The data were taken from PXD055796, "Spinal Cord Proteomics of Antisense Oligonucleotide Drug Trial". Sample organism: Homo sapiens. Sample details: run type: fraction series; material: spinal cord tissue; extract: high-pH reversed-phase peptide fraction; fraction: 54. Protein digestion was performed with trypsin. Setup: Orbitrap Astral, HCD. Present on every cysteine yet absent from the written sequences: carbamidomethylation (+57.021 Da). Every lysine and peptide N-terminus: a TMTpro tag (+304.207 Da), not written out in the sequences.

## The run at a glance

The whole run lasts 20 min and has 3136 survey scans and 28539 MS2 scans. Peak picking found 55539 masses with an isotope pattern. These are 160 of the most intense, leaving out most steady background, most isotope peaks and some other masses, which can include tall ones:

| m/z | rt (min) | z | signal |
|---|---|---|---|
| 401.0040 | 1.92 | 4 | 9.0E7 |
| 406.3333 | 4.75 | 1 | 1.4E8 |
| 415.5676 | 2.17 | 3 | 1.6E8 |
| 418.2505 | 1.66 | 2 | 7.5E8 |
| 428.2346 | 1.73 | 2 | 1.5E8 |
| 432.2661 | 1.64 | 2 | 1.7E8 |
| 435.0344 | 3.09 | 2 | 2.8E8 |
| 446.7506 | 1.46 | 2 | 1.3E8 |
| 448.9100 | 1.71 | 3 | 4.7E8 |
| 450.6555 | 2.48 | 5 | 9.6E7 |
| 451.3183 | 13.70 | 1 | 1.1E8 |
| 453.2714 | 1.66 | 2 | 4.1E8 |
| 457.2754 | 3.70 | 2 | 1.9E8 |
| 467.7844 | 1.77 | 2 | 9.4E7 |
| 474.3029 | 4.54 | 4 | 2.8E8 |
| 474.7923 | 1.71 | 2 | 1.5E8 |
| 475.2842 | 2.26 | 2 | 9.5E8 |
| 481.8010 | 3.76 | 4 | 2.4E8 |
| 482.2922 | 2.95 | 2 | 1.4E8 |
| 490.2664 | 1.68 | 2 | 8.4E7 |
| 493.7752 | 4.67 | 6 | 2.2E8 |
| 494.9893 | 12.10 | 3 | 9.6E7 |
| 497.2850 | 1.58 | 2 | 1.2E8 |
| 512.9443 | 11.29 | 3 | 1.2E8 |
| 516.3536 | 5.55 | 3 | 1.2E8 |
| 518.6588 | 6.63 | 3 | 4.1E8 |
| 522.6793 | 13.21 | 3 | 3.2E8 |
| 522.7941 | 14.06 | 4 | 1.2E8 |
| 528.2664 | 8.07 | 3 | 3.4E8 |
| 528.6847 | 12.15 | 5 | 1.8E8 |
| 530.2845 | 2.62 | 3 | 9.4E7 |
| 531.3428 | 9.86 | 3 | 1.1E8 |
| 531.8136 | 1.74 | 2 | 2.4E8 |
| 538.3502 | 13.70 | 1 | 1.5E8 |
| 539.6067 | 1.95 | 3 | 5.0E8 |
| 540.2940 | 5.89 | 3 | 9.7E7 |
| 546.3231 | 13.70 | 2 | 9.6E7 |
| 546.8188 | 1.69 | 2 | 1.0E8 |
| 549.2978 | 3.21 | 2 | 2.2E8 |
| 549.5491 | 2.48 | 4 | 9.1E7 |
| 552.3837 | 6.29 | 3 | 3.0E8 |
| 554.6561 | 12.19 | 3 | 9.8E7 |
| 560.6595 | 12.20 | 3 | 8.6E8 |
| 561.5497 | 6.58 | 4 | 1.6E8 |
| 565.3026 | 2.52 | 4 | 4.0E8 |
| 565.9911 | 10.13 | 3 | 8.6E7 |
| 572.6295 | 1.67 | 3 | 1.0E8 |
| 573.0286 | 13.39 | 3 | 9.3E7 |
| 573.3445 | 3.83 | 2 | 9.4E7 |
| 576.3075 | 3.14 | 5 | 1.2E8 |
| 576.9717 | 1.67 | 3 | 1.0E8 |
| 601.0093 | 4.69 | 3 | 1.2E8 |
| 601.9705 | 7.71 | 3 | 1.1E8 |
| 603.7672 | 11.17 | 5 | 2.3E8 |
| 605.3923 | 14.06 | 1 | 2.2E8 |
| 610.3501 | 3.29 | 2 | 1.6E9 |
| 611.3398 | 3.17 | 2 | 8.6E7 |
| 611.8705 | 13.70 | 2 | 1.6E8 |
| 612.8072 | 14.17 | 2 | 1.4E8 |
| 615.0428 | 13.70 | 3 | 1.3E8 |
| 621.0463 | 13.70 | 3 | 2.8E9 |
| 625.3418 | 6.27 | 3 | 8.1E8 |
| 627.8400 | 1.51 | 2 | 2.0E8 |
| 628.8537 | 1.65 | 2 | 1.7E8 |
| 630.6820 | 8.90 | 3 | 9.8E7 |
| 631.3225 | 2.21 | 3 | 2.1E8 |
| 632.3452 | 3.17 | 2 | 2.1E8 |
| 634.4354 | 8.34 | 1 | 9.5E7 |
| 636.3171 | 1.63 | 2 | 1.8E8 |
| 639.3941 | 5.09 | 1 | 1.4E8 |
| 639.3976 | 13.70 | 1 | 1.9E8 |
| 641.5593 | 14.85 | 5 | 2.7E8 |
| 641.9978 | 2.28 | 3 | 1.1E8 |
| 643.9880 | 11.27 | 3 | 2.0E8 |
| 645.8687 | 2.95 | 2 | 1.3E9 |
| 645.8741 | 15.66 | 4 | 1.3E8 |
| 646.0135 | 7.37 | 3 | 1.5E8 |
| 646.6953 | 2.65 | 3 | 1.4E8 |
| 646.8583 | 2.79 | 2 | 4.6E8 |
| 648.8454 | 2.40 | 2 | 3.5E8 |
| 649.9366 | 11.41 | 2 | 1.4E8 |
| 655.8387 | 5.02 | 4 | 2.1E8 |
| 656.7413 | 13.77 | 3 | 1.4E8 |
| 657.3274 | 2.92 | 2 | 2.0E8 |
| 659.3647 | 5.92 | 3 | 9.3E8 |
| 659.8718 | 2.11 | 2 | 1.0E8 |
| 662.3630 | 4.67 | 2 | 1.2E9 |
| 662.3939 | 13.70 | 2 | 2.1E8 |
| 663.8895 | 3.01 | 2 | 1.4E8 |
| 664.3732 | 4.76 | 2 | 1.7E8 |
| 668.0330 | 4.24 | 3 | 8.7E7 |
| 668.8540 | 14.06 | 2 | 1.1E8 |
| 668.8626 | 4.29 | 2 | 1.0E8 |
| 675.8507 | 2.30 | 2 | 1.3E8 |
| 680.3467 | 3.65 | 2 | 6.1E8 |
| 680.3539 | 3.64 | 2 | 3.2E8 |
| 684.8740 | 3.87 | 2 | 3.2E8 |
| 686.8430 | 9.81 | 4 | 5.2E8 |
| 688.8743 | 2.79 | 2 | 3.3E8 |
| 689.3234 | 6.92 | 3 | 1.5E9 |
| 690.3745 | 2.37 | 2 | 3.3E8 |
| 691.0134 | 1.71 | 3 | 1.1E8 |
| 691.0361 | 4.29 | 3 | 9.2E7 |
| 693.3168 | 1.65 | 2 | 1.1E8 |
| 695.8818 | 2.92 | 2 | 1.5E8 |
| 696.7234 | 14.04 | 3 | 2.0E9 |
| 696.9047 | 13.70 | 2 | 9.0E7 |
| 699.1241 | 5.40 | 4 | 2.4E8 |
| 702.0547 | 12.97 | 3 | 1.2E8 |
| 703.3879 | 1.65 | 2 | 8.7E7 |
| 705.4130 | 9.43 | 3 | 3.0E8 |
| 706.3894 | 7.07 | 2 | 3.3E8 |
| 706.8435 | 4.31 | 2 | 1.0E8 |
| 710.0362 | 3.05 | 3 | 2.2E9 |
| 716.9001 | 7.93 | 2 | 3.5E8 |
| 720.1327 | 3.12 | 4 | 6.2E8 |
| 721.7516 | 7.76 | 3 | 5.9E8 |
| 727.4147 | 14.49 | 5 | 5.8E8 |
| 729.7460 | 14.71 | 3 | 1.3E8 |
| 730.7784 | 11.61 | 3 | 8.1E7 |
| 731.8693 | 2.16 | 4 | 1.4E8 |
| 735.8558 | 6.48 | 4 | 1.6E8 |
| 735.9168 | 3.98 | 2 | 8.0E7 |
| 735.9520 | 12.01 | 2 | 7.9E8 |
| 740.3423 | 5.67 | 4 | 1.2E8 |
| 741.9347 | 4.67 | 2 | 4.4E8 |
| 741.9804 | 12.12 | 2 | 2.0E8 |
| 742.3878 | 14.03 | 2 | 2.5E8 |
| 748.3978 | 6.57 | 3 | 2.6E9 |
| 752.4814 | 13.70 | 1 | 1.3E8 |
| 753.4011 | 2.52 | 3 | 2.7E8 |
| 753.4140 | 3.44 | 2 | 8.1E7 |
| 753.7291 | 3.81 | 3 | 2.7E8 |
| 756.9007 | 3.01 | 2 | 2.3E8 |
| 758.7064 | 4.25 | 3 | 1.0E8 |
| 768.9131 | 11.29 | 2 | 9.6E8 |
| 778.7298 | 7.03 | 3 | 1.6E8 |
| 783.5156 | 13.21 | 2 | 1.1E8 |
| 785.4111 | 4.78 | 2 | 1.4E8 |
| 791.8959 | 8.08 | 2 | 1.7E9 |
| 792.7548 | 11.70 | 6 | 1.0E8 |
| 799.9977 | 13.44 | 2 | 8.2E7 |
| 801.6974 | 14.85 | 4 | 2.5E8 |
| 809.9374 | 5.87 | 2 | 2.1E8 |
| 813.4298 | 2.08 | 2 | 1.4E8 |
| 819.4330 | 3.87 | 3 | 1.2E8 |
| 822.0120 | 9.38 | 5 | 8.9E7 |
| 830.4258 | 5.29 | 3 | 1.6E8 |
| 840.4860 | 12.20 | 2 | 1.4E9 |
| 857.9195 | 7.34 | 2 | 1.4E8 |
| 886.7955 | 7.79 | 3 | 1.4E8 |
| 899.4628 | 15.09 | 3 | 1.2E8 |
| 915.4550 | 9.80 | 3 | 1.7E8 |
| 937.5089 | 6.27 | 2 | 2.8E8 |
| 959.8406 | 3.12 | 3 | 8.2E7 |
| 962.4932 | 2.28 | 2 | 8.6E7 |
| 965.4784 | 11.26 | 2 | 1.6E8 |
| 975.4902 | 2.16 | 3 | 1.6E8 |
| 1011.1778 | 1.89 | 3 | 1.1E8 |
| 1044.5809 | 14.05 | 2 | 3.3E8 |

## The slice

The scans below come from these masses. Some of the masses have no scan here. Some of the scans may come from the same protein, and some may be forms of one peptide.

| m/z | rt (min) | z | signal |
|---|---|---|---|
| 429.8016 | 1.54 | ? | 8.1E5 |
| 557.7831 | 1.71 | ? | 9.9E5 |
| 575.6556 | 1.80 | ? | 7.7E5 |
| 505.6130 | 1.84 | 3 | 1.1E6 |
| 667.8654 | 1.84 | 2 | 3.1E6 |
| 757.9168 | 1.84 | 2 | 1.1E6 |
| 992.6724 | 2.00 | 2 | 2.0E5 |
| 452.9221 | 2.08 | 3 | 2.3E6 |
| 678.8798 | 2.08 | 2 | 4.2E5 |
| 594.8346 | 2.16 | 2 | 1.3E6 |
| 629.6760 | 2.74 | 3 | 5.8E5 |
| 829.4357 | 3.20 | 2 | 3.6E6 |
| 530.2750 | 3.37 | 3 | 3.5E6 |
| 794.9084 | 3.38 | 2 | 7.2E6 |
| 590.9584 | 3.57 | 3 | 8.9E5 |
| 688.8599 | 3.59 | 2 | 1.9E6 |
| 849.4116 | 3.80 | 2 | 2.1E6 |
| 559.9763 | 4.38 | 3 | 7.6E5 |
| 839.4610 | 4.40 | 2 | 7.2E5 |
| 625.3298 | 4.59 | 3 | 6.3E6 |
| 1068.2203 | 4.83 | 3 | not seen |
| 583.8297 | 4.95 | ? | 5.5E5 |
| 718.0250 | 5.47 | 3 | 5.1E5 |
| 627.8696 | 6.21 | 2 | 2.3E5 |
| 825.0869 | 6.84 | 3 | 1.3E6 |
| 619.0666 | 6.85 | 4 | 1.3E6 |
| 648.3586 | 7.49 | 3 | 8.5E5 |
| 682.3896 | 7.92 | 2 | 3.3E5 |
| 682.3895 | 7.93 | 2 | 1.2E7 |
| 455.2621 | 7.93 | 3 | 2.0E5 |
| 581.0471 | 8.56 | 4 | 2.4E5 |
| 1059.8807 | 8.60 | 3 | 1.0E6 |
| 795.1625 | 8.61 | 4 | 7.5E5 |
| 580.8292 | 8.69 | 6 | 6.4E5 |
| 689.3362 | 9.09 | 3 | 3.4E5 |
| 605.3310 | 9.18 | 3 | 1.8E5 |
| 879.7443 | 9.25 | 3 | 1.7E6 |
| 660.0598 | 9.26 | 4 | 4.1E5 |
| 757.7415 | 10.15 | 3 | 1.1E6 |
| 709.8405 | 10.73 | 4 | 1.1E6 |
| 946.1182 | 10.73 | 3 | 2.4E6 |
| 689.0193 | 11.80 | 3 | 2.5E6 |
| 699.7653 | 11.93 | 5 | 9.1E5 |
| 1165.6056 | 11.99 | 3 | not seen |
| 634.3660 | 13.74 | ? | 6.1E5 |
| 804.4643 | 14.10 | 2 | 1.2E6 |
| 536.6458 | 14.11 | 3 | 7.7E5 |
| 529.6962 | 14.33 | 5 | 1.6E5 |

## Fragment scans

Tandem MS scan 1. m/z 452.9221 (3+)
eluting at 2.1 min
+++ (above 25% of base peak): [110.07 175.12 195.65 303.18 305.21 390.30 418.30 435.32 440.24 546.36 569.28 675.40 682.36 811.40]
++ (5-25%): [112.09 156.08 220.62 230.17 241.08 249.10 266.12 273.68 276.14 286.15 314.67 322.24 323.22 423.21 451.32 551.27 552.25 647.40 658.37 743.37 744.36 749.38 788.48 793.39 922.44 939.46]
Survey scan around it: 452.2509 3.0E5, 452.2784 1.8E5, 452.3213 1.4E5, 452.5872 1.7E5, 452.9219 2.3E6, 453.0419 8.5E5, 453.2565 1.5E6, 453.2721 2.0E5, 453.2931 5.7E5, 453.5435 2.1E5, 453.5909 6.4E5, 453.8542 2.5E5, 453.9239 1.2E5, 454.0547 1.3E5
Assignments: 110.07 = imm. H; 112.09 = imm. R-NH3; 175.12 = y1; 220.62 = y3(2+); 266.12 = internal HQ; 276.14 = y4-H2O(2+); 286.15 = y2-NH3; 303.18 = y2; 305.21 = intact tag; 390.30 = a1; 418.30 = b1; 423.21 = y3-NH3; 440.24 = y3; 546.36 = b2; 551.27 = y4-H2O; 552.25 = y4-NH3; 569.28 = y4; 647.40 = a3; 658.37 = b3-NH3; 675.40 = b3; 682.36 = y5; 788.48 = b4; 793.39 = y6-H2O; 811.40 = y6; 922.44 = y7-NH3; 939.46 = y7
Putative peptide: IQELEHQR, 0.99
From: Rab GTPase-activating protein 1-like, isoform 10 (RABGAP1L, B7ZAP0)

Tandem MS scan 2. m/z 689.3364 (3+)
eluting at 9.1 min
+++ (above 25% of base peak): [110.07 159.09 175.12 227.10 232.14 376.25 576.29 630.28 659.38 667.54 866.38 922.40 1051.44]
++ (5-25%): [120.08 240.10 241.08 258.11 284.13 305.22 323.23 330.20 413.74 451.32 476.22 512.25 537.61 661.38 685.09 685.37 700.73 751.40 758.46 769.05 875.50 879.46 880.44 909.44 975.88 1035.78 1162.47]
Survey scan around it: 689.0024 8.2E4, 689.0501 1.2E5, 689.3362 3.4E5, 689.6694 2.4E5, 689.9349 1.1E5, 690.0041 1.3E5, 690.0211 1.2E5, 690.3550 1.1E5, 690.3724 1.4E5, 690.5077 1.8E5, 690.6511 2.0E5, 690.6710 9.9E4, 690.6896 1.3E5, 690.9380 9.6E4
Assignments: 159.09 = imm. W; 175.12 = y1; 376.25 = b1; 476.22 = y3; 659.38 = b3; 758.46 = b4; 922.40 = y7; 1051.44 = y8; 1162.47 = y9-NH3
Putative peptide: APWVEQEGPEYWDR, 0.99
From: HLA class I histocompatibility antigen, C alpha chain (HLA-C, P10321)

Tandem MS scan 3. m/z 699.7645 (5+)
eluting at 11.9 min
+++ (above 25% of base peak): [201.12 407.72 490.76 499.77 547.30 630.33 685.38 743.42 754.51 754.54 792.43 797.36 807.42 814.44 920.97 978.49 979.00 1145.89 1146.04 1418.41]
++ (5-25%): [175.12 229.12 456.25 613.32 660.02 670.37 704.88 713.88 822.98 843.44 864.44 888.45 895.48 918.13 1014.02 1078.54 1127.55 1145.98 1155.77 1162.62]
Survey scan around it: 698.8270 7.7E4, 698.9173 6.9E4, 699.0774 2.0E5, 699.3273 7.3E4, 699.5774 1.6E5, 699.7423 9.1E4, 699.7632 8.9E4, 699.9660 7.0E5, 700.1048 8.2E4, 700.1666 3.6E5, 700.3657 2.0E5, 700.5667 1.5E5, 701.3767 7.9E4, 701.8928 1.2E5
Assignments: 175.12 = y1; 201.12 = internal SI; 229.12 = internal LD; 407.72 = b5(2+); 456.25 = b6(2+); 490.76 = b7-H2O(2+); 499.77 = b7(2+); 547.30 = b8-H2O(2+); 613.32 = internal PSILDS; 630.33 = y5; 670.37 = b10(2+); 685.38 = y11(2+); 704.88 = b11-H2O(2+); 713.88 = b11(2+); 743.42 = y6; 807.42 = y13(2+); 814.44 = b5; 864.44 = y14(2+); 918.13 = b22(3+); 920.97 = y15(2+); 978.49 = y16(2+); 1078.54 = y18(2+); 1127.55 = y19-NH3(2+)
Putative peptide: HAVSDPSILDSLDLNEDEREVLINNINR, 0.90
From: Eukaryotic translation initiation factor 2 subunit 1 (EIF2S1, P05198)

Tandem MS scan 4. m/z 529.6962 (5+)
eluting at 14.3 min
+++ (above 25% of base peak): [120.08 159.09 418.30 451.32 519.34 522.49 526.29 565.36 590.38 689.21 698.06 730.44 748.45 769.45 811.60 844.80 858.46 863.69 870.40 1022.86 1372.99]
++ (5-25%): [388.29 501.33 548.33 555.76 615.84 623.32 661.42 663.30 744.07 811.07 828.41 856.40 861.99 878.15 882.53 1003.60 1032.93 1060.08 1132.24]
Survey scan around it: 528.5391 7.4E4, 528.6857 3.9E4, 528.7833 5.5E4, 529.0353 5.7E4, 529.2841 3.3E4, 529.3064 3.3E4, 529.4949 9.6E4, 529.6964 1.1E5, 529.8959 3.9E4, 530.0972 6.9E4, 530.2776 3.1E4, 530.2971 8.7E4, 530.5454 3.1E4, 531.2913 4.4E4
Assignments: 120.08 = imm. F; 159.09 = imm. W; 418.30 = b1; 451.32 = y1; 501.33 = b2-H2O; 519.34 = b2; 526.29 = y6-NH3(2+); 548.33 = y2-NH3; 565.36 = y2; 590.38 = b3; 661.42 = b4; 730.44 = b5-H2O; 748.45 = b5; 769.45 = y4; 882.53 = y5; 1003.60 = b8
Putative peptide: LTAASVGVQGSGWGWLGFNK selected as M+1, 0.99
From: Superoxide dismutase [Mn], mitochondrial (SOD2, P04179)

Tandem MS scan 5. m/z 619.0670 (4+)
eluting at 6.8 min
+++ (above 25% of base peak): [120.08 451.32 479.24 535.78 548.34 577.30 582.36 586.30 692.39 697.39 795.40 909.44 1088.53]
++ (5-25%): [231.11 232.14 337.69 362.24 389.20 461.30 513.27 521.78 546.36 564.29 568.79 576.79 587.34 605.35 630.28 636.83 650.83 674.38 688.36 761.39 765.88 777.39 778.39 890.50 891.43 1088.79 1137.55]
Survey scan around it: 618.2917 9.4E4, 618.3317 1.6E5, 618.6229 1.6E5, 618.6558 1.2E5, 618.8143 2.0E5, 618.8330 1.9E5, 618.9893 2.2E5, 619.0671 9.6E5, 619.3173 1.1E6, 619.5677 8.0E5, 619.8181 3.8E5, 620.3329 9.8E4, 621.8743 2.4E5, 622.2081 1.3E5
Assignments: 120.08 = imm. F; 362.24 = b1; 451.32 = y1; 479.24 = b7(2+); 535.78 = b8(2+); 577.30 = b9-H2O(2+); 582.36 = y2; 586.30 = b9(2+); 650.83 = b10-H2O(2+); 697.39 = y3; 765.88 = b12-H2O(2+)
Putative peptide: GHGATNDLTFTEEVDMK, 0.90
From: Inter-alpha-trypsin inhibitor heavy chain H3 (ITIH3, Q06033)

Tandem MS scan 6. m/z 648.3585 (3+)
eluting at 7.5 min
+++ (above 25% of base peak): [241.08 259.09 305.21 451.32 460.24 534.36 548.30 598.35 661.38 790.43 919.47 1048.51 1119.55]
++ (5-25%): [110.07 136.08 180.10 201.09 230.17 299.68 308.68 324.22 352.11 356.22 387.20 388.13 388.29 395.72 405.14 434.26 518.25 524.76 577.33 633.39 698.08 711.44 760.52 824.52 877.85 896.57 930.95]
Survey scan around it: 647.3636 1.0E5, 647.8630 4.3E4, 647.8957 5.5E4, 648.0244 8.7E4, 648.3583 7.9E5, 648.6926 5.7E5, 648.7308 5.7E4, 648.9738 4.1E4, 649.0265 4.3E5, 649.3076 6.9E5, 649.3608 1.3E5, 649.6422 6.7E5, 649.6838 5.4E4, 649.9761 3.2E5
Assignments: 201.09 = internal EA; 241.08 = internal EE-H2O; 259.09 = internal EE; 299.68 = y2(2+); 305.21 = intact tag; 324.22 = y3-CH4SO(2+); 356.22 = y3(2+); 388.13 = internal EEE; 434.26 = b1; 451.32 = y1; 534.36 = y2-CH4SO; 548.30 = b2; 577.33 = y7(2+); 598.35 = y2; 633.39 = a3; 661.38 = b3; 711.44 = y3; 760.52 = y4-CH4SO; 790.43 = b4; 824.52 = y4; 919.47 = b5; 1048.51 = b6; 1119.55 = b7
Putative peptide: ENLEEEAIIM[Oxidation]K, 0.99
From: NADH dehydrogenase [ubiquinone] 1 alpha subcomplex subunit 13 (NDUFA13, Q9P0J0)

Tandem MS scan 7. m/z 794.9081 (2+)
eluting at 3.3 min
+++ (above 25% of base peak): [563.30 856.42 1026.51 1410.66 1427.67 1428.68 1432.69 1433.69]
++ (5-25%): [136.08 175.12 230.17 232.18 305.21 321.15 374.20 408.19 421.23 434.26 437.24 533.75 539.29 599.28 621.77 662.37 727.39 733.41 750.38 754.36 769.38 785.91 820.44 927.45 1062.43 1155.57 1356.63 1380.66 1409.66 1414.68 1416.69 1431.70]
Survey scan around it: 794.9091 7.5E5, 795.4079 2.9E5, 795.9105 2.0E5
Assignments: 136.08 = imm. Y; 175.12 = y1; 305.21 = intact tag; 321.15 = y2-NH3; 408.19 = y3-NH3; 434.26 = b1; 563.30 = b2; 599.28 = y5; 662.37 = b3; 733.41 = b4; 769.38 = y7; 785.91 = p-H2O(2+); 820.44 = b5; 856.42 = y8; 927.45 = y9; 1026.51 = y10; 1155.57 = y11; 1414.68 = b11
Putative peptide: EEVASAVSSSYR, 0.99
From: Microtubule-associated protein 6 (MAP6, Q96JE9)

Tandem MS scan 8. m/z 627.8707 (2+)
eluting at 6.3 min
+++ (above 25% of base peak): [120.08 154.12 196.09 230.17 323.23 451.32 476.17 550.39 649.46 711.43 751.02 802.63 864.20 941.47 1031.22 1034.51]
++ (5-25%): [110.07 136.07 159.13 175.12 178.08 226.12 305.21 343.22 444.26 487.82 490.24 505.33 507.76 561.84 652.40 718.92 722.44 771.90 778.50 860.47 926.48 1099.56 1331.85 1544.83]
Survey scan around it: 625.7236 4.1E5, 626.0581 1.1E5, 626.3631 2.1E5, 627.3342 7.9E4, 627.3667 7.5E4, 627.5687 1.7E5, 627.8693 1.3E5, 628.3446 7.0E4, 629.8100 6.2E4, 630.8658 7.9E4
Assignments: no ion series assigned
Putative peptide: no confident match

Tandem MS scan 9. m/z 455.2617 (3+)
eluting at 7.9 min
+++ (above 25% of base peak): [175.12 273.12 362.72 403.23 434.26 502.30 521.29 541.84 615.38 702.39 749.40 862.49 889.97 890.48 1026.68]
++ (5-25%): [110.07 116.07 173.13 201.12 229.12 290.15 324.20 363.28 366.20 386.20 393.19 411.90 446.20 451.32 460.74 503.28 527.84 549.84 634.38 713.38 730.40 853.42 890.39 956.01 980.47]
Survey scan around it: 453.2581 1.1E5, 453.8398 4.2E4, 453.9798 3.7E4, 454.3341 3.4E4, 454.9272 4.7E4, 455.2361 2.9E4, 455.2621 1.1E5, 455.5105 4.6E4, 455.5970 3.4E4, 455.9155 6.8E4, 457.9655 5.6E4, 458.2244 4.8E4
Assignments: 173.13 = internal SI-CO; 175.12 = y1; 201.12 = internal SI; 229.12 = internal ID; 273.12 = y2-NH3; 290.15 = y2; 386.20 = y3-NH3; 403.23 = y3; 434.26 = b1; 502.30 = y4; 503.28 = b2-H2O; 521.29 = b2; 615.38 = y5; 634.38 = b3; 713.38 = y6-NH3; 730.40 = y6; 749.40 = b4; 862.49 = b5
Putative peptide: ESIDLVLDR, 0.99
From: Tubulin alpha-8 chain (TUBA8, Q9NY65)

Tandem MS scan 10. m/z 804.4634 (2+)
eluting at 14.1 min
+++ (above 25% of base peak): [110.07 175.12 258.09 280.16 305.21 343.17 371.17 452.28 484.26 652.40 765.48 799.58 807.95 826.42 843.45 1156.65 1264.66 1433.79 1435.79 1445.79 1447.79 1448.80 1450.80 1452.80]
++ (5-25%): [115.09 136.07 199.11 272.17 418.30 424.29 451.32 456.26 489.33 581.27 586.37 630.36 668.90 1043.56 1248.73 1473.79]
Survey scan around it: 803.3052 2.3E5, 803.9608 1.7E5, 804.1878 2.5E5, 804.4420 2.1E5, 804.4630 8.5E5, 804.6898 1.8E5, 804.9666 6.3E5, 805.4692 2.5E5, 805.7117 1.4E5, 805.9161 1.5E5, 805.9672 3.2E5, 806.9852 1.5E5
Assignments: 175.12 = y1; 305.21 = intact tag; 343.17 = y3-NH3; 371.17 = internal LPC; 424.29 = a1; 452.28 = b1; 456.26 = y4-NH3; 484.26 = internal LPCI; 586.37 = y5; 652.40 = b3; 765.48 = b4; 826.42 = y7-NH3; 843.45 = y7; 1043.56 = y9; 1156.65 = y10; 1248.73 = b8
Putative peptide: FLSLPCILNAR, 0.99
From: L-lactate dehydrogenase B chain (LDHB, P07195)

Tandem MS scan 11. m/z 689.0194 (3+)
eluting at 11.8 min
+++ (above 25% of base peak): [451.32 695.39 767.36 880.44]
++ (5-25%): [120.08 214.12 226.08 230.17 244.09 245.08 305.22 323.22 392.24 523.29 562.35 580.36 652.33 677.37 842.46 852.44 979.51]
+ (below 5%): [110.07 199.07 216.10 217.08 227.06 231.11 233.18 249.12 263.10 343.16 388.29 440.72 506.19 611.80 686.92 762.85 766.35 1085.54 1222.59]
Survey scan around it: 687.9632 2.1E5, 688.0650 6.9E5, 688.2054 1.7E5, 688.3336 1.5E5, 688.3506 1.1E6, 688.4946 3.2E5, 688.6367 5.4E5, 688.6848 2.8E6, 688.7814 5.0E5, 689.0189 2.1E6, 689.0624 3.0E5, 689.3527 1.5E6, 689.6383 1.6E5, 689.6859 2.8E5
Assignments: 120.08 = imm. F; 214.12 = internal VN; 216.10 = internal NE-CO; 226.08 = internal NE-H2O; 227.06 = internal ED-H2O; 244.09 = internal NE; 245.08 = internal ED; 263.10 = internal FD; 305.22 = intact tag; 343.16 = internal VNE; 392.24 = b1; 451.32 = y1; 506.19 = internal NEFD; 523.29 = b2; 562.35 = y2-H2O; 580.36 = y2; 652.33 = b3; 677.37 = y3-H2O; 695.39 = y3; 767.36 = b4; 842.46 = y4; 852.44 = a5; 880.44 = b5; 979.51 = b6; 1085.54 = y6; 1222.59 = b8
Putative peptide: SMEDLVNEFDEK selected as M+1, 0.99
From: Fasciculation and elongation protein zeta-1 (FEZ1, Q99689)

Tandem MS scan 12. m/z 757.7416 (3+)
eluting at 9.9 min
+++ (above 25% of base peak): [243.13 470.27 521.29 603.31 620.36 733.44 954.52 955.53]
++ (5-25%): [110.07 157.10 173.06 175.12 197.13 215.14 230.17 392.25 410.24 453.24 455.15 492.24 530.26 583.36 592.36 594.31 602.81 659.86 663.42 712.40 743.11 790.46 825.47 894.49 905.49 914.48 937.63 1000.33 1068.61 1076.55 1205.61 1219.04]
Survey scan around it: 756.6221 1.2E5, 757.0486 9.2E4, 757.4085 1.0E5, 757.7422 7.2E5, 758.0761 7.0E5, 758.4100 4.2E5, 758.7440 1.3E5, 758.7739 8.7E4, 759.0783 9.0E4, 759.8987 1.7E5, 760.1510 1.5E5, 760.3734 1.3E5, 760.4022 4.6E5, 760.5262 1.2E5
Assignments: 173.06 = internal GD; 175.12 = y1; 215.14 = internal IE-CO; 243.13 = internal IE; 392.25 = b1; 453.24 = y4-NH3; 470.27 = y4; 521.29 = b2; 583.36 = y5; 592.36 = a3; 620.36 = b3; 712.40 = y6; 733.44 = b4; 790.46 = b5; 825.47 = y7; 905.49 = b6; 954.52 = y8; 1076.55 = b8
Putative peptide: SEVIGDGNQIEIEIPPTR, 0.99
From: Phenylalanine--tRNA ligase beta subunit (FARSB, Q9NSD9)

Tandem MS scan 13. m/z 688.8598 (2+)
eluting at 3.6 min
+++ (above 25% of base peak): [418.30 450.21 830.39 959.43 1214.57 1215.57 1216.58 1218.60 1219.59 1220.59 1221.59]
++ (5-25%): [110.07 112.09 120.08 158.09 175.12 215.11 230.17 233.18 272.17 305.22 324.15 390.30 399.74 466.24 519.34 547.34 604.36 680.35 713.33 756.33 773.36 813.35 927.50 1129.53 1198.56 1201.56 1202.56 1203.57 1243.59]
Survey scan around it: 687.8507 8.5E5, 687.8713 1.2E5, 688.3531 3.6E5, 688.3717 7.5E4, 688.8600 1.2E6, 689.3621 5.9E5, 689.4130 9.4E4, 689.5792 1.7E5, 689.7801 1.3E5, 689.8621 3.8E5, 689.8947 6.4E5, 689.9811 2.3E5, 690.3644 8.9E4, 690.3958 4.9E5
Assignments: 112.09 = imm. R-NH3; 158.09 = y1-NH3; 175.12 = y1; 215.11 = y2-NH3; 324.15 = internal PPE; 390.30 = a1; 418.30 = b1; 450.21 = y4; 519.34 = a2; 547.34 = b2; 604.36 = b3; 680.35 = p-NH3(2+); 756.33 = y7-NH3; 773.36 = y7; 813.35 = y8-NH3; 830.39 = y8; 927.50 = b6; 959.43 = y9
Putative peptide: LEGPPESMGR, 0.99
From: Rab GDP dissociation inhibitor alpha (GDI1, P31150)

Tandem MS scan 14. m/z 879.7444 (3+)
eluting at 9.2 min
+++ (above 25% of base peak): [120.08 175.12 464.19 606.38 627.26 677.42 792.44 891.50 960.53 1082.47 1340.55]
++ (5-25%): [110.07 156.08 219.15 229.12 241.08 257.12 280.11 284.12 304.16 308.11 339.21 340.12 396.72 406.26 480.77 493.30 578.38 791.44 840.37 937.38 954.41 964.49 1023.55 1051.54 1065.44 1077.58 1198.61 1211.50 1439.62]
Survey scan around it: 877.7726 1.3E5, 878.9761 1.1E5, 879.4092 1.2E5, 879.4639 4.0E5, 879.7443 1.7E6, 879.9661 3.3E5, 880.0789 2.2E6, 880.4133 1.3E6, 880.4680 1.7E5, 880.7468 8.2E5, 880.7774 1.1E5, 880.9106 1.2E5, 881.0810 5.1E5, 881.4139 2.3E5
Assignments: 120.08 = imm. F; 175.12 = y1; 229.12 = internal VE; 280.11 = internal CF-CO; 304.16 = y2; 308.11 = internal CF; 406.26 = b1; 464.19 = y3; 493.30 = b2; 578.38 = a3; 606.38 = b3; 627.26 = y4; 677.42 = b4; 792.44 = b5; 840.37 = y6; 891.50 = b6; 937.38 = y7-NH3; 954.41 = y7; 1023.55 = a7; 1051.54 = b7; 1065.44 = y8-NH3; 1082.47 = y8; 1198.61 = b8; 1211.50 = y9; 1340.55 = y10; 1439.62 = y11
Putative peptide: TSLADVCFVEEQNNVYCER, 0.99
From: LIM domain-binding protein 3 (LDB3, O75112)

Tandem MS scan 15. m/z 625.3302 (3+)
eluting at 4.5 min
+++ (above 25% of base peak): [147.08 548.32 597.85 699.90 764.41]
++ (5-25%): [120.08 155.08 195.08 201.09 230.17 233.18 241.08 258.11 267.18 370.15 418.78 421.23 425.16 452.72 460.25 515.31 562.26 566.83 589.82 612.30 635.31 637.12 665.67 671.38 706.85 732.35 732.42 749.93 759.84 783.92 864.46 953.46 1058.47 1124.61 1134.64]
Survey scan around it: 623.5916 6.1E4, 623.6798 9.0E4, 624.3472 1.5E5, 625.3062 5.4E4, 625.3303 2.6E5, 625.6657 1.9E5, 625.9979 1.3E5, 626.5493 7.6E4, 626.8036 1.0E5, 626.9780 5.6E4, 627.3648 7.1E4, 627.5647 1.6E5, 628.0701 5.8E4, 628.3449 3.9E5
Assignments: 120.08 = imm. F; 147.08 = y1; 201.09 = internal EA; 258.11 = y2-H2O; 548.32 = b4(2+); 597.85 = b5(2+); 671.38 = b6(2+); 699.90 = b7(2+); 764.41 = b8(2+); 864.46 = b10(2+)
Putative peptide: KQN[Deamidated]DVFGEAEQ, 0.80; or KQ[Deamidated]NDVFGEAEQ, 0.20
From: Rab GDP dissociation inhibitor alpha (GDI1, P31150)

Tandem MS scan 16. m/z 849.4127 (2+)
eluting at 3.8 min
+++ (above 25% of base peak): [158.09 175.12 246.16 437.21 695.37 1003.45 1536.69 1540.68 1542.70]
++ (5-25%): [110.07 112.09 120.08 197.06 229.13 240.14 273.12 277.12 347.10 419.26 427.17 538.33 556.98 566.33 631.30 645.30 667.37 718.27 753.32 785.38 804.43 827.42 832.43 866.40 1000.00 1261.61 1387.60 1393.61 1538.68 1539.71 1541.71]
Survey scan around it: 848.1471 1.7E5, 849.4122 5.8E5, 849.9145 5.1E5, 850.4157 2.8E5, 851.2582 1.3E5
Assignments: 110.07 = imm. H; 112.09 = imm. R-NH3; 120.08 = imm. F; 158.09 = y1-NH3; 175.12 = y1; 273.12 = y2-NH3; 277.12 = internal FE; 419.26 = b1; 437.21 = y3; 538.33 = a2; 566.33 = b2; 631.30 = b8(2+); 667.37 = a3; 695.37 = b3; 753.32 = y6; 804.43 = a4; 832.43 = b4; 866.40 = y7; 1003.45 = y8; 1261.61 = b8
Putative peptide: NFEHLNSDFDR, 0.99
From: NADP-dependent malic enzyme (ME1, P48163)

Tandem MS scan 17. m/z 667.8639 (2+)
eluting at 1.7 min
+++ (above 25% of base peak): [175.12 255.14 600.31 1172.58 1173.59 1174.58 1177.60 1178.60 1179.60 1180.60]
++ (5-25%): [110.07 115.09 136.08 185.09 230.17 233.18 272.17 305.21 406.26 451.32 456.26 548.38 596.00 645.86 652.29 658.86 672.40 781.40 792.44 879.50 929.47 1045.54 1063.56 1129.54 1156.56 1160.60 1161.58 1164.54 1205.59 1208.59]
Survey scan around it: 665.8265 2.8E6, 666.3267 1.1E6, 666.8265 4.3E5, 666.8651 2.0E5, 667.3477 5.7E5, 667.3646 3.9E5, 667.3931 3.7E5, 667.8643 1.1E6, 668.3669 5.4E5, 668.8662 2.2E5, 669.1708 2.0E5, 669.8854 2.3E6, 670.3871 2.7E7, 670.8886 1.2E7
Assignments: 175.12 = y1; 255.14 = y2-NH3; 272.17 = y2; 305.21 = intact tag; 406.26 = b1; 456.26 = y4; 600.31 = y6; 658.86 = p-H2O(2+); 792.44 = b5; 929.47 = y9; 1045.54 = b8-H2O; 1063.56 = b8; 1160.60 = b9
Putative peptide: TISEGSPSPR, 0.99
From: Arylsulfatase B (ARSB, P15848)

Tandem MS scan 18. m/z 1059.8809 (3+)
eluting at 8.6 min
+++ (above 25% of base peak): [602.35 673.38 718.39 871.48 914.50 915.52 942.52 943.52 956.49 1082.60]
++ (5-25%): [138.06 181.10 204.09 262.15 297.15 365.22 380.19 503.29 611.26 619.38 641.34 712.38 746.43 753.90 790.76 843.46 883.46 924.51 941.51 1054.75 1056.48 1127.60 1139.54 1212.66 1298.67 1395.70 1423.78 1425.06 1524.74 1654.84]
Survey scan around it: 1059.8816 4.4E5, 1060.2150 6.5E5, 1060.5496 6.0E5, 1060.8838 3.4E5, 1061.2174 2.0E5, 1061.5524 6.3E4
Assignments: 262.15 = y2; 297.15 = internal PAQ; 365.22 = internal PAPV; 503.29 = y4; 602.35 = b3; 641.34 = y12-NH3(2+); 673.38 = b4; 718.39 = y6; 871.48 = b6; 914.50 = y8; 924.51 = b7-H2O; 942.52 = b7; 1082.60 = y10; 1298.67 = y12; 1395.70 = y13-NH3; 1524.74 = y14-NH3; 1654.84 = y15
Putative peptide: PAEAPTAPSPAQTLENSEPAPVSQLQSR, 0.90
From: Septin-9 (SEPTIN9, Q9UHD8)

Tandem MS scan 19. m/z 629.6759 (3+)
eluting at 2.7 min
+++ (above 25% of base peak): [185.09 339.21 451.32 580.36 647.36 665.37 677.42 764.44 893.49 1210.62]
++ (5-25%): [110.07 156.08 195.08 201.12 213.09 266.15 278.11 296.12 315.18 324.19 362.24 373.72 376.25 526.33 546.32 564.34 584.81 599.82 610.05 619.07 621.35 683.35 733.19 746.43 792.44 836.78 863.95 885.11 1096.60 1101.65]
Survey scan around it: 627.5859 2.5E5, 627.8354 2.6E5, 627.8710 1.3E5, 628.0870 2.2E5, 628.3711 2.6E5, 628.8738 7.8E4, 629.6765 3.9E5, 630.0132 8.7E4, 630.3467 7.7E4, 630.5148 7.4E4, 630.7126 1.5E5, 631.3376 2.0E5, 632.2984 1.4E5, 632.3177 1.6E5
Assignments: 185.09 = internal DP-CO; 201.12 = internal TV; 213.09 = internal DP; 339.21 = y3(2+); 376.25 = b1; 451.32 = y1; 546.32 = b3-H2O; 564.34 = b3; 580.36 = y2; 647.36 = b4-H2O; 665.37 = b4; 677.42 = y3; 746.43 = b5-H2O; 764.44 = b5; 792.44 = y4; 893.49 = b6; 1210.62 = b9
Putative peptide: ASTTVETTDPEK, 0.99
From: Rab GDP dissociation inhibitor alpha (GDI1, P31150)

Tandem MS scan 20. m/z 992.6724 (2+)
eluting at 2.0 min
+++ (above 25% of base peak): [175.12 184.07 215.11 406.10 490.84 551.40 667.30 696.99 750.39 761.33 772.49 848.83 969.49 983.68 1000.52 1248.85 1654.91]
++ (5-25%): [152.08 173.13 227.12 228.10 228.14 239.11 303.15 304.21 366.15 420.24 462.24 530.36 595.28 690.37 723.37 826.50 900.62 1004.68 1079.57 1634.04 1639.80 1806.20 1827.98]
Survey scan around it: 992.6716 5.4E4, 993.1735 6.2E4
Assignments: 530.36 = y2-H2O; 983.68 = p-H2O(2+); 1004.68 = b4
Putative peptide: AKPVKPK, 0.60
From: Histone H1.0 (H1-0, P07305), if the peptide is right

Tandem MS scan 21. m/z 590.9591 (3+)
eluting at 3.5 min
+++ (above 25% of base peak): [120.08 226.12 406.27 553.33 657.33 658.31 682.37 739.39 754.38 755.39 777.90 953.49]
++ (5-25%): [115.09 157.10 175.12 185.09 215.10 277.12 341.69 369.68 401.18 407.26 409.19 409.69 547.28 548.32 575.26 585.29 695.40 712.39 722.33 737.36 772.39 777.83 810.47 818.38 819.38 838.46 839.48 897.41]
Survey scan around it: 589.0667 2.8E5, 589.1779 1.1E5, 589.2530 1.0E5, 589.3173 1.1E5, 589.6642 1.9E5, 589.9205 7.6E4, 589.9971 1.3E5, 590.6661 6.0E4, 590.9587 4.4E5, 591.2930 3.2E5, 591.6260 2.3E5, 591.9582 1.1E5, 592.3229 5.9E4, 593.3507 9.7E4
Assignments: 120.08 = imm. F; 157.10 = internal GV; 175.12 = y1; 185.09 = internal T[Dehydrated]T; 215.10 = internal VD; 226.12 = internal PQ; 277.12 = internal FE; 401.18 = y7-NH3(2+); 406.27 = b1; 409.19 = y3; 409.69 = y7(2+); 553.33 = b2; 575.26 = y5-H2O; 585.29 = p-NH3(3+); 657.33 = y6-CH4SO; 682.37 = b3; 739.39 = b4; 754.38 = y7-CH4SO; 810.47 = a5; 818.38 = y7; 838.46 = b5; 953.49 = b6
Putative peptide: TFEGVDPQT[Dehydrated]TSM[Oxidation]R, 0.40; or TFEGVDPQTT[Dehydrated]SM[Oxidation]R, 0.40
From: Rab GDP dissociation inhibitor alpha (GDI1, P31150)

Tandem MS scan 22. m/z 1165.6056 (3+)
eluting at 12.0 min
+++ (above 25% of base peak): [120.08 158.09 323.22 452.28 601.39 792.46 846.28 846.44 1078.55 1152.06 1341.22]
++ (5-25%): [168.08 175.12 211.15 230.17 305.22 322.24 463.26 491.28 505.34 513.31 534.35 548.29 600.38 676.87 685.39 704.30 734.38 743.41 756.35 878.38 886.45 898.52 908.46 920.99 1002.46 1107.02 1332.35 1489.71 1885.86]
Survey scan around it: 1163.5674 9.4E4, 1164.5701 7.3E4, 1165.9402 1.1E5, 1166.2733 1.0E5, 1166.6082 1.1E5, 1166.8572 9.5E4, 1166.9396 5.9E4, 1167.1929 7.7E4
Same neutral mass as scan 3, at another charge and at about the same time. The peaks in common include scan 3's y1, y6, y11(2+), y15(2+) and y18(2+).
Assignments: 158.09 = y1-NH3; 175.12 = y1; 305.22 = intact tag; 513.31 = b2; 676.87 = y11-NH3(2+); 685.39 = y11(2+); 734.38 = y12-NH3(2+); 743.41 = y6; 920.99 = y15(2+); 1078.55 = y18(2+); 1341.22 = y23(2+)
Putative peptide: HAVSDPSILDSLDLNEDEREVLINNINR, 0.90
From: Eukaryotic translation initiation factor 2 subunit 1 (EIF2S1, P05198)

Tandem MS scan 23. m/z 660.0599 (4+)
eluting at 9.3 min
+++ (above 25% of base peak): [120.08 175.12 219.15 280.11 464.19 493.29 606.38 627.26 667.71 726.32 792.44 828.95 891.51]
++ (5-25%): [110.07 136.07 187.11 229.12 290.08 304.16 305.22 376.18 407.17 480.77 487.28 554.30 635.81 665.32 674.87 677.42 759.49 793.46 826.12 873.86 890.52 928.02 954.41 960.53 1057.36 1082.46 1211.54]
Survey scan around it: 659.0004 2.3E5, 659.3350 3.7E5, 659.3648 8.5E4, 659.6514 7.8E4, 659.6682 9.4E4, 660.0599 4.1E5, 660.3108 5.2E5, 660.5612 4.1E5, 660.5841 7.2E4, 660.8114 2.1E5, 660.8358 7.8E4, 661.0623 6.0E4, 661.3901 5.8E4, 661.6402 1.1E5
The same neutral mass as scan 14, at another charge and at about the same time. The peaks in common include that scan's b5, b6, y1, y2, y3, y4, y7 and y8.
Assignments: 120.08 = imm. F; 136.07 = imm. Y; 175.12 = y1; 229.12 = internal VE; 290.08 = internal CE; 304.16 = y2; 376.18 = internal FVE; 407.17 = internal VCF; 464.19 = y3; 493.29 = b2; 606.38 = b3; 627.26 = y4; 677.42 = b4; 726.32 = y5; 792.44 = b5; 873.86 = y13(2+); 891.51 = b6; 954.41 = y7; 1082.46 = y8
Putative peptide: TSLADVCFVEEQNNVYCER, 0.99
From: LIM domain-binding protein 3 (LDB3, O75112)

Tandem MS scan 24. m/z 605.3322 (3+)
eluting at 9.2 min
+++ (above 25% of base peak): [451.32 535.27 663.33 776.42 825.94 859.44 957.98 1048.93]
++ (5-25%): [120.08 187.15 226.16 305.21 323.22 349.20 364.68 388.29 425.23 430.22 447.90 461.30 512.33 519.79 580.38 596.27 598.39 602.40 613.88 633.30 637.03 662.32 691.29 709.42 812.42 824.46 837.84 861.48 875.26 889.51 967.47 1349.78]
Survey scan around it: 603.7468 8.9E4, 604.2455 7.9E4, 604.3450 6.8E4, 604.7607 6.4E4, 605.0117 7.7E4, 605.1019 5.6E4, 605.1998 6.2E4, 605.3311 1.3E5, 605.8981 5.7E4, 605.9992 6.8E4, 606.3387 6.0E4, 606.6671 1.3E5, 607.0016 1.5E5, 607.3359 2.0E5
Assignments: 120.08 = imm. F; 226.16 = y1(2+); 305.21 = intact tag; 451.32 = y1; 519.79 = y6(2+); 535.27 = b2; 580.38 = y2-H2O; 598.39 = y2; 663.33 = b3; 709.42 = y3; 776.42 = b4; 824.46 = y4; 859.44 = b5-H2O
Putative peptide: DDQITLDE[Dehydrated]FK, 0.60; or DDQITLD[Dehydrated]EFK, 0.15; or DDQIT[Dehydrated]LDEFK, 0.15
From: Visinin-like protein 1 (VSNL1, P62760)

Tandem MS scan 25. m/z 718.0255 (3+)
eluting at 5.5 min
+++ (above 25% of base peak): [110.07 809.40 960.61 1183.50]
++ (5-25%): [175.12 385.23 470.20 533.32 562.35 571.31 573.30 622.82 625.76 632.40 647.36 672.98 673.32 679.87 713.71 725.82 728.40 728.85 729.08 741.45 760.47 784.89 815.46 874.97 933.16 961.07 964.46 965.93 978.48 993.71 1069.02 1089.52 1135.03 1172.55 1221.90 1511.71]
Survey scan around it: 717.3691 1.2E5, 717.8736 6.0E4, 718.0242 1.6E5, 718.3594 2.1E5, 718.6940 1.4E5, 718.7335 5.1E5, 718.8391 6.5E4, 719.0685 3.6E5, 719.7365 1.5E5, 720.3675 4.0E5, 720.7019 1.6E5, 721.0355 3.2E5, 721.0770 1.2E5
Assignments: 110.07 = imm. H; 175.12 = y1; 385.23 = b4(2+); 533.32 = b2; 573.30 = b7(2+); 632.40 = b3; 1172.55 = y10-CH4SO
Putative peptide: VEVHFNDQVEEM[Oxidation]SIR, 0.90
From: Tubulin-specific chaperone cofactor E-like protein (TBCEL, Q5QJ74)

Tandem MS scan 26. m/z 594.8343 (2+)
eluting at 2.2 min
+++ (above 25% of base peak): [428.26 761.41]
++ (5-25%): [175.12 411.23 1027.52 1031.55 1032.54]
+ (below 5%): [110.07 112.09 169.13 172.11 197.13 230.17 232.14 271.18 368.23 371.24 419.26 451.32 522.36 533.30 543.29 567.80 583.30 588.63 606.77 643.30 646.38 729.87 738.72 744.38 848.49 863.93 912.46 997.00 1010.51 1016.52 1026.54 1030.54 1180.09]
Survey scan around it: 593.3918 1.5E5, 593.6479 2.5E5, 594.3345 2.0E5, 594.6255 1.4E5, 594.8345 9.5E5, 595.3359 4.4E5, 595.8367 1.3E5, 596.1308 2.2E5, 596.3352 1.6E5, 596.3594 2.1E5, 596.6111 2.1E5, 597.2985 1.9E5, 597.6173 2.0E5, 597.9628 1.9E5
Assignments: 112.09 = imm. R-NH3; 169.13 = internal PV-CO; 175.12 = y1; 197.13 = internal PV; 232.14 = y2; 411.23 = y4-NH3; 419.26 = b1; 428.26 = y4; 533.30 = b2; 543.29 = y5; 646.38 = b3; 744.38 = b4-NH3; 761.41 = b4
Putative peptide: NNIDPVGR, 0.99
From: Guanine nucleotide-binding protein G(I)/G(S)/G(T) subunit beta-1 (GNB1, P62873)

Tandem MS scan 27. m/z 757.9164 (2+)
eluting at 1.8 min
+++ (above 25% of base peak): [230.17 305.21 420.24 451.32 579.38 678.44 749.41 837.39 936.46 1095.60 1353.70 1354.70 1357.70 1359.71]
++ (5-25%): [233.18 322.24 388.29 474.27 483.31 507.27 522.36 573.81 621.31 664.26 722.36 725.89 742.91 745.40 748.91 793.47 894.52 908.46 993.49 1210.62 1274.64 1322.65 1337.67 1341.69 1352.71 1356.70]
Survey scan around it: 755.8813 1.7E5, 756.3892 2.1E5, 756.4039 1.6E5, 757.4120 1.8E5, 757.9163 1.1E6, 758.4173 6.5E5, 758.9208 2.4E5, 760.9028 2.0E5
Assignments: 305.21 = intact tag; 420.24 = b1; 451.32 = y1; 507.27 = b2; 522.36 = y2; 579.38 = y3; 621.31 = b3; 678.44 = y4; 722.36 = b4; 748.91 = p-H2O(2+); 749.41 = p-NH3(2+); 793.47 = y5; 837.39 = b5; 894.52 = y6; 936.46 = b6; 993.49 = b7; 1095.60 = y8
Putative peptide: DSNTDVGAK, 0.99
From: Phenylalanine--tRNA ligase beta subunit (FARSB, Q9NSD9)

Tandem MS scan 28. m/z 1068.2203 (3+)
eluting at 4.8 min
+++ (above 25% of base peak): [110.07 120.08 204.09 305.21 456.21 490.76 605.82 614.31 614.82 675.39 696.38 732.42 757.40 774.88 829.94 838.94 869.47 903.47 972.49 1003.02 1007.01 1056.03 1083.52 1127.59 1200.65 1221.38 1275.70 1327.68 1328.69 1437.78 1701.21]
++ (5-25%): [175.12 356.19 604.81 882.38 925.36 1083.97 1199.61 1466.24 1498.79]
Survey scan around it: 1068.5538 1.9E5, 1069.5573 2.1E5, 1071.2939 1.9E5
Assignments: 110.07 = imm. H; 175.12 = y1; 305.21 = intact tag; 356.19 = internal QVQ; 456.21 = internal EQTP; 490.76 = b7-H2O(2+); 605.82 = b9-NH3(2+); 614.31 = b9(2+); 675.39 = b4; 732.42 = b5; 829.94 = b14-H2O(2+); 838.94 = b14(2+); 869.47 = b6; 972.49 = y10; 1083.52 = y11-NH3; 1199.61 = y12; 1327.68 = y13; 1328.69 = y13 iso1; 1437.78 = b11
Putative peptide: AEGLGHEQTPLPAAQAQVQATGPEAGR[Deamidated]GR, 0.25
From: Microtubule-associated protein 6 (MAP6, Q96JE9), if the peptide is right

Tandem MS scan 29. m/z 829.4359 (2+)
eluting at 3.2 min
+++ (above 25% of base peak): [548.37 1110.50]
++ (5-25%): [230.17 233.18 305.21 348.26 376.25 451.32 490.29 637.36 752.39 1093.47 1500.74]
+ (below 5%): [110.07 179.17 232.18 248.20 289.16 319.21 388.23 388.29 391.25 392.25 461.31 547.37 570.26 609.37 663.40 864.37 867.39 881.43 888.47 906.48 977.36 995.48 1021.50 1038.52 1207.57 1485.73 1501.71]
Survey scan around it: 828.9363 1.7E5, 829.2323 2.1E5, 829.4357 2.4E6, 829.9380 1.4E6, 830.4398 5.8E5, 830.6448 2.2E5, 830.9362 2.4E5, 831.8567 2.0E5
Assignments: 305.21 = intact tag; 348.26 = a1; 376.25 = b1; 451.32 = y1; 490.29 = b2; 548.37 = y2; 609.37 = a3; 637.36 = b3; 663.40 = y3; 752.39 = b4; 881.43 = b5; 888.47 = y5-H2O; 906.48 = y5; 995.48 = b6; 1021.50 = y6; 1093.47 = b7-NH3; 1110.50 = b7; 1207.57 = b8
Putative peptide: ANFDENDPK, 0.99
From: Rab GDP dissociation inhibitor alpha (GDI1, P31150)

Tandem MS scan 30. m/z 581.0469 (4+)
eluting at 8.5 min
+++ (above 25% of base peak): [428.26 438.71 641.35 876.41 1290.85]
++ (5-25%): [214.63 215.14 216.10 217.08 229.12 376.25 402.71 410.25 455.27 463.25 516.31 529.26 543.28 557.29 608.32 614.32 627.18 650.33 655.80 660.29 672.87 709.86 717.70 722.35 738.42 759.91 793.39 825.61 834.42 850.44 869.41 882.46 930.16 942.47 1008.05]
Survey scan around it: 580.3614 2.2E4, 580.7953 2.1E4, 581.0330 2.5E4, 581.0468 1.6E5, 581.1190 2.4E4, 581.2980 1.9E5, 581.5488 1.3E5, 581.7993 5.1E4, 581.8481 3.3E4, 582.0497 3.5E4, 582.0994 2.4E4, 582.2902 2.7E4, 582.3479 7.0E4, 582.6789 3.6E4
Assignments: 214.63 = y4(2+); 376.25 = b1; 410.25 = y4-H2O; 428.26 = y4; 543.28 = y5; 614.32 = y11(2+); 722.35 = b4; 793.39 = b5; 876.41 = b6-H2O
Putative peptide: ACADATLSQITN[Deamidated]NIDPVGR, 0.45; or ACADATLSQITNN[Deamidated]IDPVGR, 0.30; or ACADATLSQ[Deamidated]ITNNIDPVGR, 0.10
From: Guanine nucleotide-binding protein G(I)/G(S)/G(T) subunit beta-1 (GNB1, P62873)

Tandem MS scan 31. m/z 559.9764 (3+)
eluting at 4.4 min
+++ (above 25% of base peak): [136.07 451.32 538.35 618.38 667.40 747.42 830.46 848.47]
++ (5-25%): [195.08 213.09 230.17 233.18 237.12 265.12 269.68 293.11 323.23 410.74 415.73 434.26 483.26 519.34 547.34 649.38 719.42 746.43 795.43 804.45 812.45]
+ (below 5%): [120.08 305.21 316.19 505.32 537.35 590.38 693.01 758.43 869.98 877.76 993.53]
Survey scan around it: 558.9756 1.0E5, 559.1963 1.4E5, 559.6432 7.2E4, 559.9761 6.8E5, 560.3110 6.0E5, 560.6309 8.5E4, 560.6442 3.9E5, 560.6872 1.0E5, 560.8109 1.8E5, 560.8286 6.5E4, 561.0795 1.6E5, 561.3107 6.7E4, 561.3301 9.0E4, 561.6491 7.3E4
Assignments: 136.07 = imm. Y; 237.12 = internal TY-CO; 265.12 = internal TY; 269.68 = y2(2+); 293.11 = internal YE; 305.21 = intact tag; 415.73 = y4(2+); 434.26 = b1; 451.32 = y1; 519.34 = a2; 538.35 = y2; 547.34 = b2; 590.38 = a3; 618.38 = b3; 649.38 = y3-H2O; 667.40 = y3; 719.42 = a4; 747.42 = b4; 812.45 = y4-H2O; 830.46 = y4; 848.47 = b5; 993.53 = b6-H2O
Putative peptide: ELAETYESK, 0.99
From: Dedicator of cytokinesis protein 5 (DOCK5, Q9H7D0)

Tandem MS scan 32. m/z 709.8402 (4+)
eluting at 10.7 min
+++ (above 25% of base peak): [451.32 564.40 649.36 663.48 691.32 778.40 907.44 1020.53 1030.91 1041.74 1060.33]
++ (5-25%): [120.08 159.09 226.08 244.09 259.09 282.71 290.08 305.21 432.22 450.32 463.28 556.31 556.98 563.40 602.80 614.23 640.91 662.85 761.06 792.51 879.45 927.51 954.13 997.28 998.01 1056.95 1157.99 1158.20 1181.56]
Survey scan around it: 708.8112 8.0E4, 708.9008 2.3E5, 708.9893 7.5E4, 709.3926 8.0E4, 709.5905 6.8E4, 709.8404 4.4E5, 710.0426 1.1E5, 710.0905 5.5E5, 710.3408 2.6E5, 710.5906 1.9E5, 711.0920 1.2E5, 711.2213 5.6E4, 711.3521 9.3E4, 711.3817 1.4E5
Assignments: 159.09 = imm. W; 226.08 = internal EN-H2O; 244.09 = internal EN; 259.09 = internal EE; 282.71 = y2(2+); 290.08 = internal CE; 305.21 = intact tag; 451.32 = y1; 463.28 = b2; 564.40 = y2; 649.36 = b3; 663.48 = y3; 778.40 = b4; 792.51 = y4; 879.45 = a5; 907.44 = b5; 1020.53 = b6
Putative peptide: GTWEELCNSCEMENEVLK, 0.99
From: Fatty acid CoA ligase Acsl3 (ACSL3, O95573)

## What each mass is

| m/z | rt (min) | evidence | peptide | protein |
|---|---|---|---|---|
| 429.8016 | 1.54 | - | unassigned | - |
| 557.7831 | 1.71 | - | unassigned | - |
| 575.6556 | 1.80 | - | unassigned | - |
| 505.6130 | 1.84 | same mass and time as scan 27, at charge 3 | DSNTDVGAK | FARSB |
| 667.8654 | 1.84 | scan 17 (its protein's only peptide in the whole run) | TISEGSPSPR | ARSB (rests on one peptide) |
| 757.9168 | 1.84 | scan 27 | DSNTDVGAK | FARSB |
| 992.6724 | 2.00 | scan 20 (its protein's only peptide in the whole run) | AKPVKPK (uncertain) | H1-0, if the peptide is right (rests on one peptide) |
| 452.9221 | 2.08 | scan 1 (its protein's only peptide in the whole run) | IQELEHQR | RABGAP1L (rests on one peptide) |
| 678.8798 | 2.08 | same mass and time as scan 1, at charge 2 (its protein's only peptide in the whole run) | IQELEHQR | RABGAP1L (rests on one peptide) |
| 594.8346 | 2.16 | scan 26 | NNIDPVGR | GNB1 |
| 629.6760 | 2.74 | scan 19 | ASTTVETTDPEK | GDI1 |
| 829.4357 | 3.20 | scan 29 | ANFDENDPK | GDI1 |
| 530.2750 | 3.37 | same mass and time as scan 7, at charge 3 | EEVASAVSSSYR | MAP6 |
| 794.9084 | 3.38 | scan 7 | EEVASAVSSSYR | MAP6 |
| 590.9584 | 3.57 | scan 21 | TFEGVDPQT[Dehydrated]TSM[Oxidation]R (site uncertain) | GDI1 |
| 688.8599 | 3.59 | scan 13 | LEGPPESMGR | GDI1 |
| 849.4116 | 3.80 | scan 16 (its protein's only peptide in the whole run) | NFEHLNSDFDR | ME1 (rests on one peptide) |
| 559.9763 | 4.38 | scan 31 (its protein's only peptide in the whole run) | ELAETYESK | DOCK5 (rests on one peptide) |
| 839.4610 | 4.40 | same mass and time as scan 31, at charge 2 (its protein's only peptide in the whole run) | ELAETYESK | DOCK5 (rests on one peptide) |
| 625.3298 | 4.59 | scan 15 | KQN[Deamidated]DVFGEAEQ (site uncertain) | GDI1 |
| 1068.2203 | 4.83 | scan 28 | AEGLGHEQTPLPAAQAQVQATGPEAGR[Deamidated]GR (only a guess) | MAP6, if the peptide is right |
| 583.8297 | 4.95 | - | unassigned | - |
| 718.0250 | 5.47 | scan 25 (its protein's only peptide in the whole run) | VEVHFNDQVEEM[Oxidation]SIR | TBCEL (rests on one peptide) |
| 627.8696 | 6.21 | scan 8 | unassigned | - |
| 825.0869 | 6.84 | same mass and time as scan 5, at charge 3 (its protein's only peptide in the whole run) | GHGATNDLTFTEEVDMK | ITIH3 (rests on one peptide) |
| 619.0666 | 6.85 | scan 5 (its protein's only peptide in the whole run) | GHGATNDLTFTEEVDMK | ITIH3 (rests on one peptide) |
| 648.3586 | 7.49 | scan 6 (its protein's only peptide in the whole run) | ENLEEEAIIM[Oxidation]K | NDUFA13 (rests on one peptide) |
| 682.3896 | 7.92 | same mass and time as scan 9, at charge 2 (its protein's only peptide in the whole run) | ESIDLVLDR | TUBA8 (rests on one peptide) |
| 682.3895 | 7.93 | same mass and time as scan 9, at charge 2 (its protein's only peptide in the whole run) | ESIDLVLDR | TUBA8 (rests on one peptide) |
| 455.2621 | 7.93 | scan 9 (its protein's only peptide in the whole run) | ESIDLVLDR | TUBA8 (rests on one peptide) |
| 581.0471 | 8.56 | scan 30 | ACADATLSQITN[Deamidated]NIDPVGR (site uncertain) | GNB1 |
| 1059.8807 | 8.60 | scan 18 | PAEAPTAPSPAQTLENSEPAPVSQLQSR | SEPTIN9 |
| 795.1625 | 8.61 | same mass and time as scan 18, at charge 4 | PAEAPTAPSPAQTLENSEPAPVSQLQSR | SEPTIN9 |
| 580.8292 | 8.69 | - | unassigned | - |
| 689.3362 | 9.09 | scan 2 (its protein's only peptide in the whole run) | APWVEQEGPEYWDR | HLA-C (rests on one peptide) |
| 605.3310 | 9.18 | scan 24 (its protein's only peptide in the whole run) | DDQITLDE[Dehydrated]FK (site uncertain) | VSNL1 (rests on one peptide) |
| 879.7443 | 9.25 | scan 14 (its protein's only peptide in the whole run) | TSLADVCFVEEQNNVYCER | LDB3 (rests on one peptide) |
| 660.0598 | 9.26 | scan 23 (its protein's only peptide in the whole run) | TSLADVCFVEEQNNVYCER | LDB3 (rests on one peptide) |
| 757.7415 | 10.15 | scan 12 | SEVIGDGNQIEIEIPPTR | FARSB |
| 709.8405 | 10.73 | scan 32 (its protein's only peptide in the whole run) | GTWEELCNSCEMENEVLK | ACSL3 (rests on one peptide) |
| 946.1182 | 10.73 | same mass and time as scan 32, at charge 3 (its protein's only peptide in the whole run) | GTWEELCNSCEMENEVLK | ACSL3 (rests on one peptide) |
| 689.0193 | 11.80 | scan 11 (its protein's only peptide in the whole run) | SMEDLVNEFDEK selected as M+1 | FEZ1 (rests on one peptide) |
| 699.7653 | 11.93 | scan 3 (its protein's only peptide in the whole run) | HAVSDPSILDSLDLNEDEREVLINNINR | EIF2S1 (rests on one peptide) |
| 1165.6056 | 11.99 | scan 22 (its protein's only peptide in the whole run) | HAVSDPSILDSLDLNEDEREVLINNINR | EIF2S1 (rests on one peptide) |
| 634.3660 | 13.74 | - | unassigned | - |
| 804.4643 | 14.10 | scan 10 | FLSLPCILNAR | LDHB |
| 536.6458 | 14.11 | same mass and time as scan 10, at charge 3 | FLSLPCILNAR | LDHB |
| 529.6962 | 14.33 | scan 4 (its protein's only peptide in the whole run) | LTAASVGVQGSGWGWLGFNK selected as M+1 | SOD2 (rests on one peptide) |

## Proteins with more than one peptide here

- Scans 12 and 27: 2 peptides of Phenylalanine--tRNA ligase beta subunit (FARSB, Q9NSD9). These scans cover residues 338-355 and 484-492 of its 589 residues.
- Scans 13, 15, 19, 21 and 29: 5 peptides of Rab GDP dissociation inhibitor alpha (GDI1, P31150). These scans cover residues 59-68, 148-169, 353-364 and 437-447 of its 447 residues.
- Scans 26 and 30: 2 peptides of Guanine nucleotide-binding protein G(I)/G(S)/G(T) subunit beta-1 (GNB1, P62873). These scans cover residues 24-42 of its 340 residues.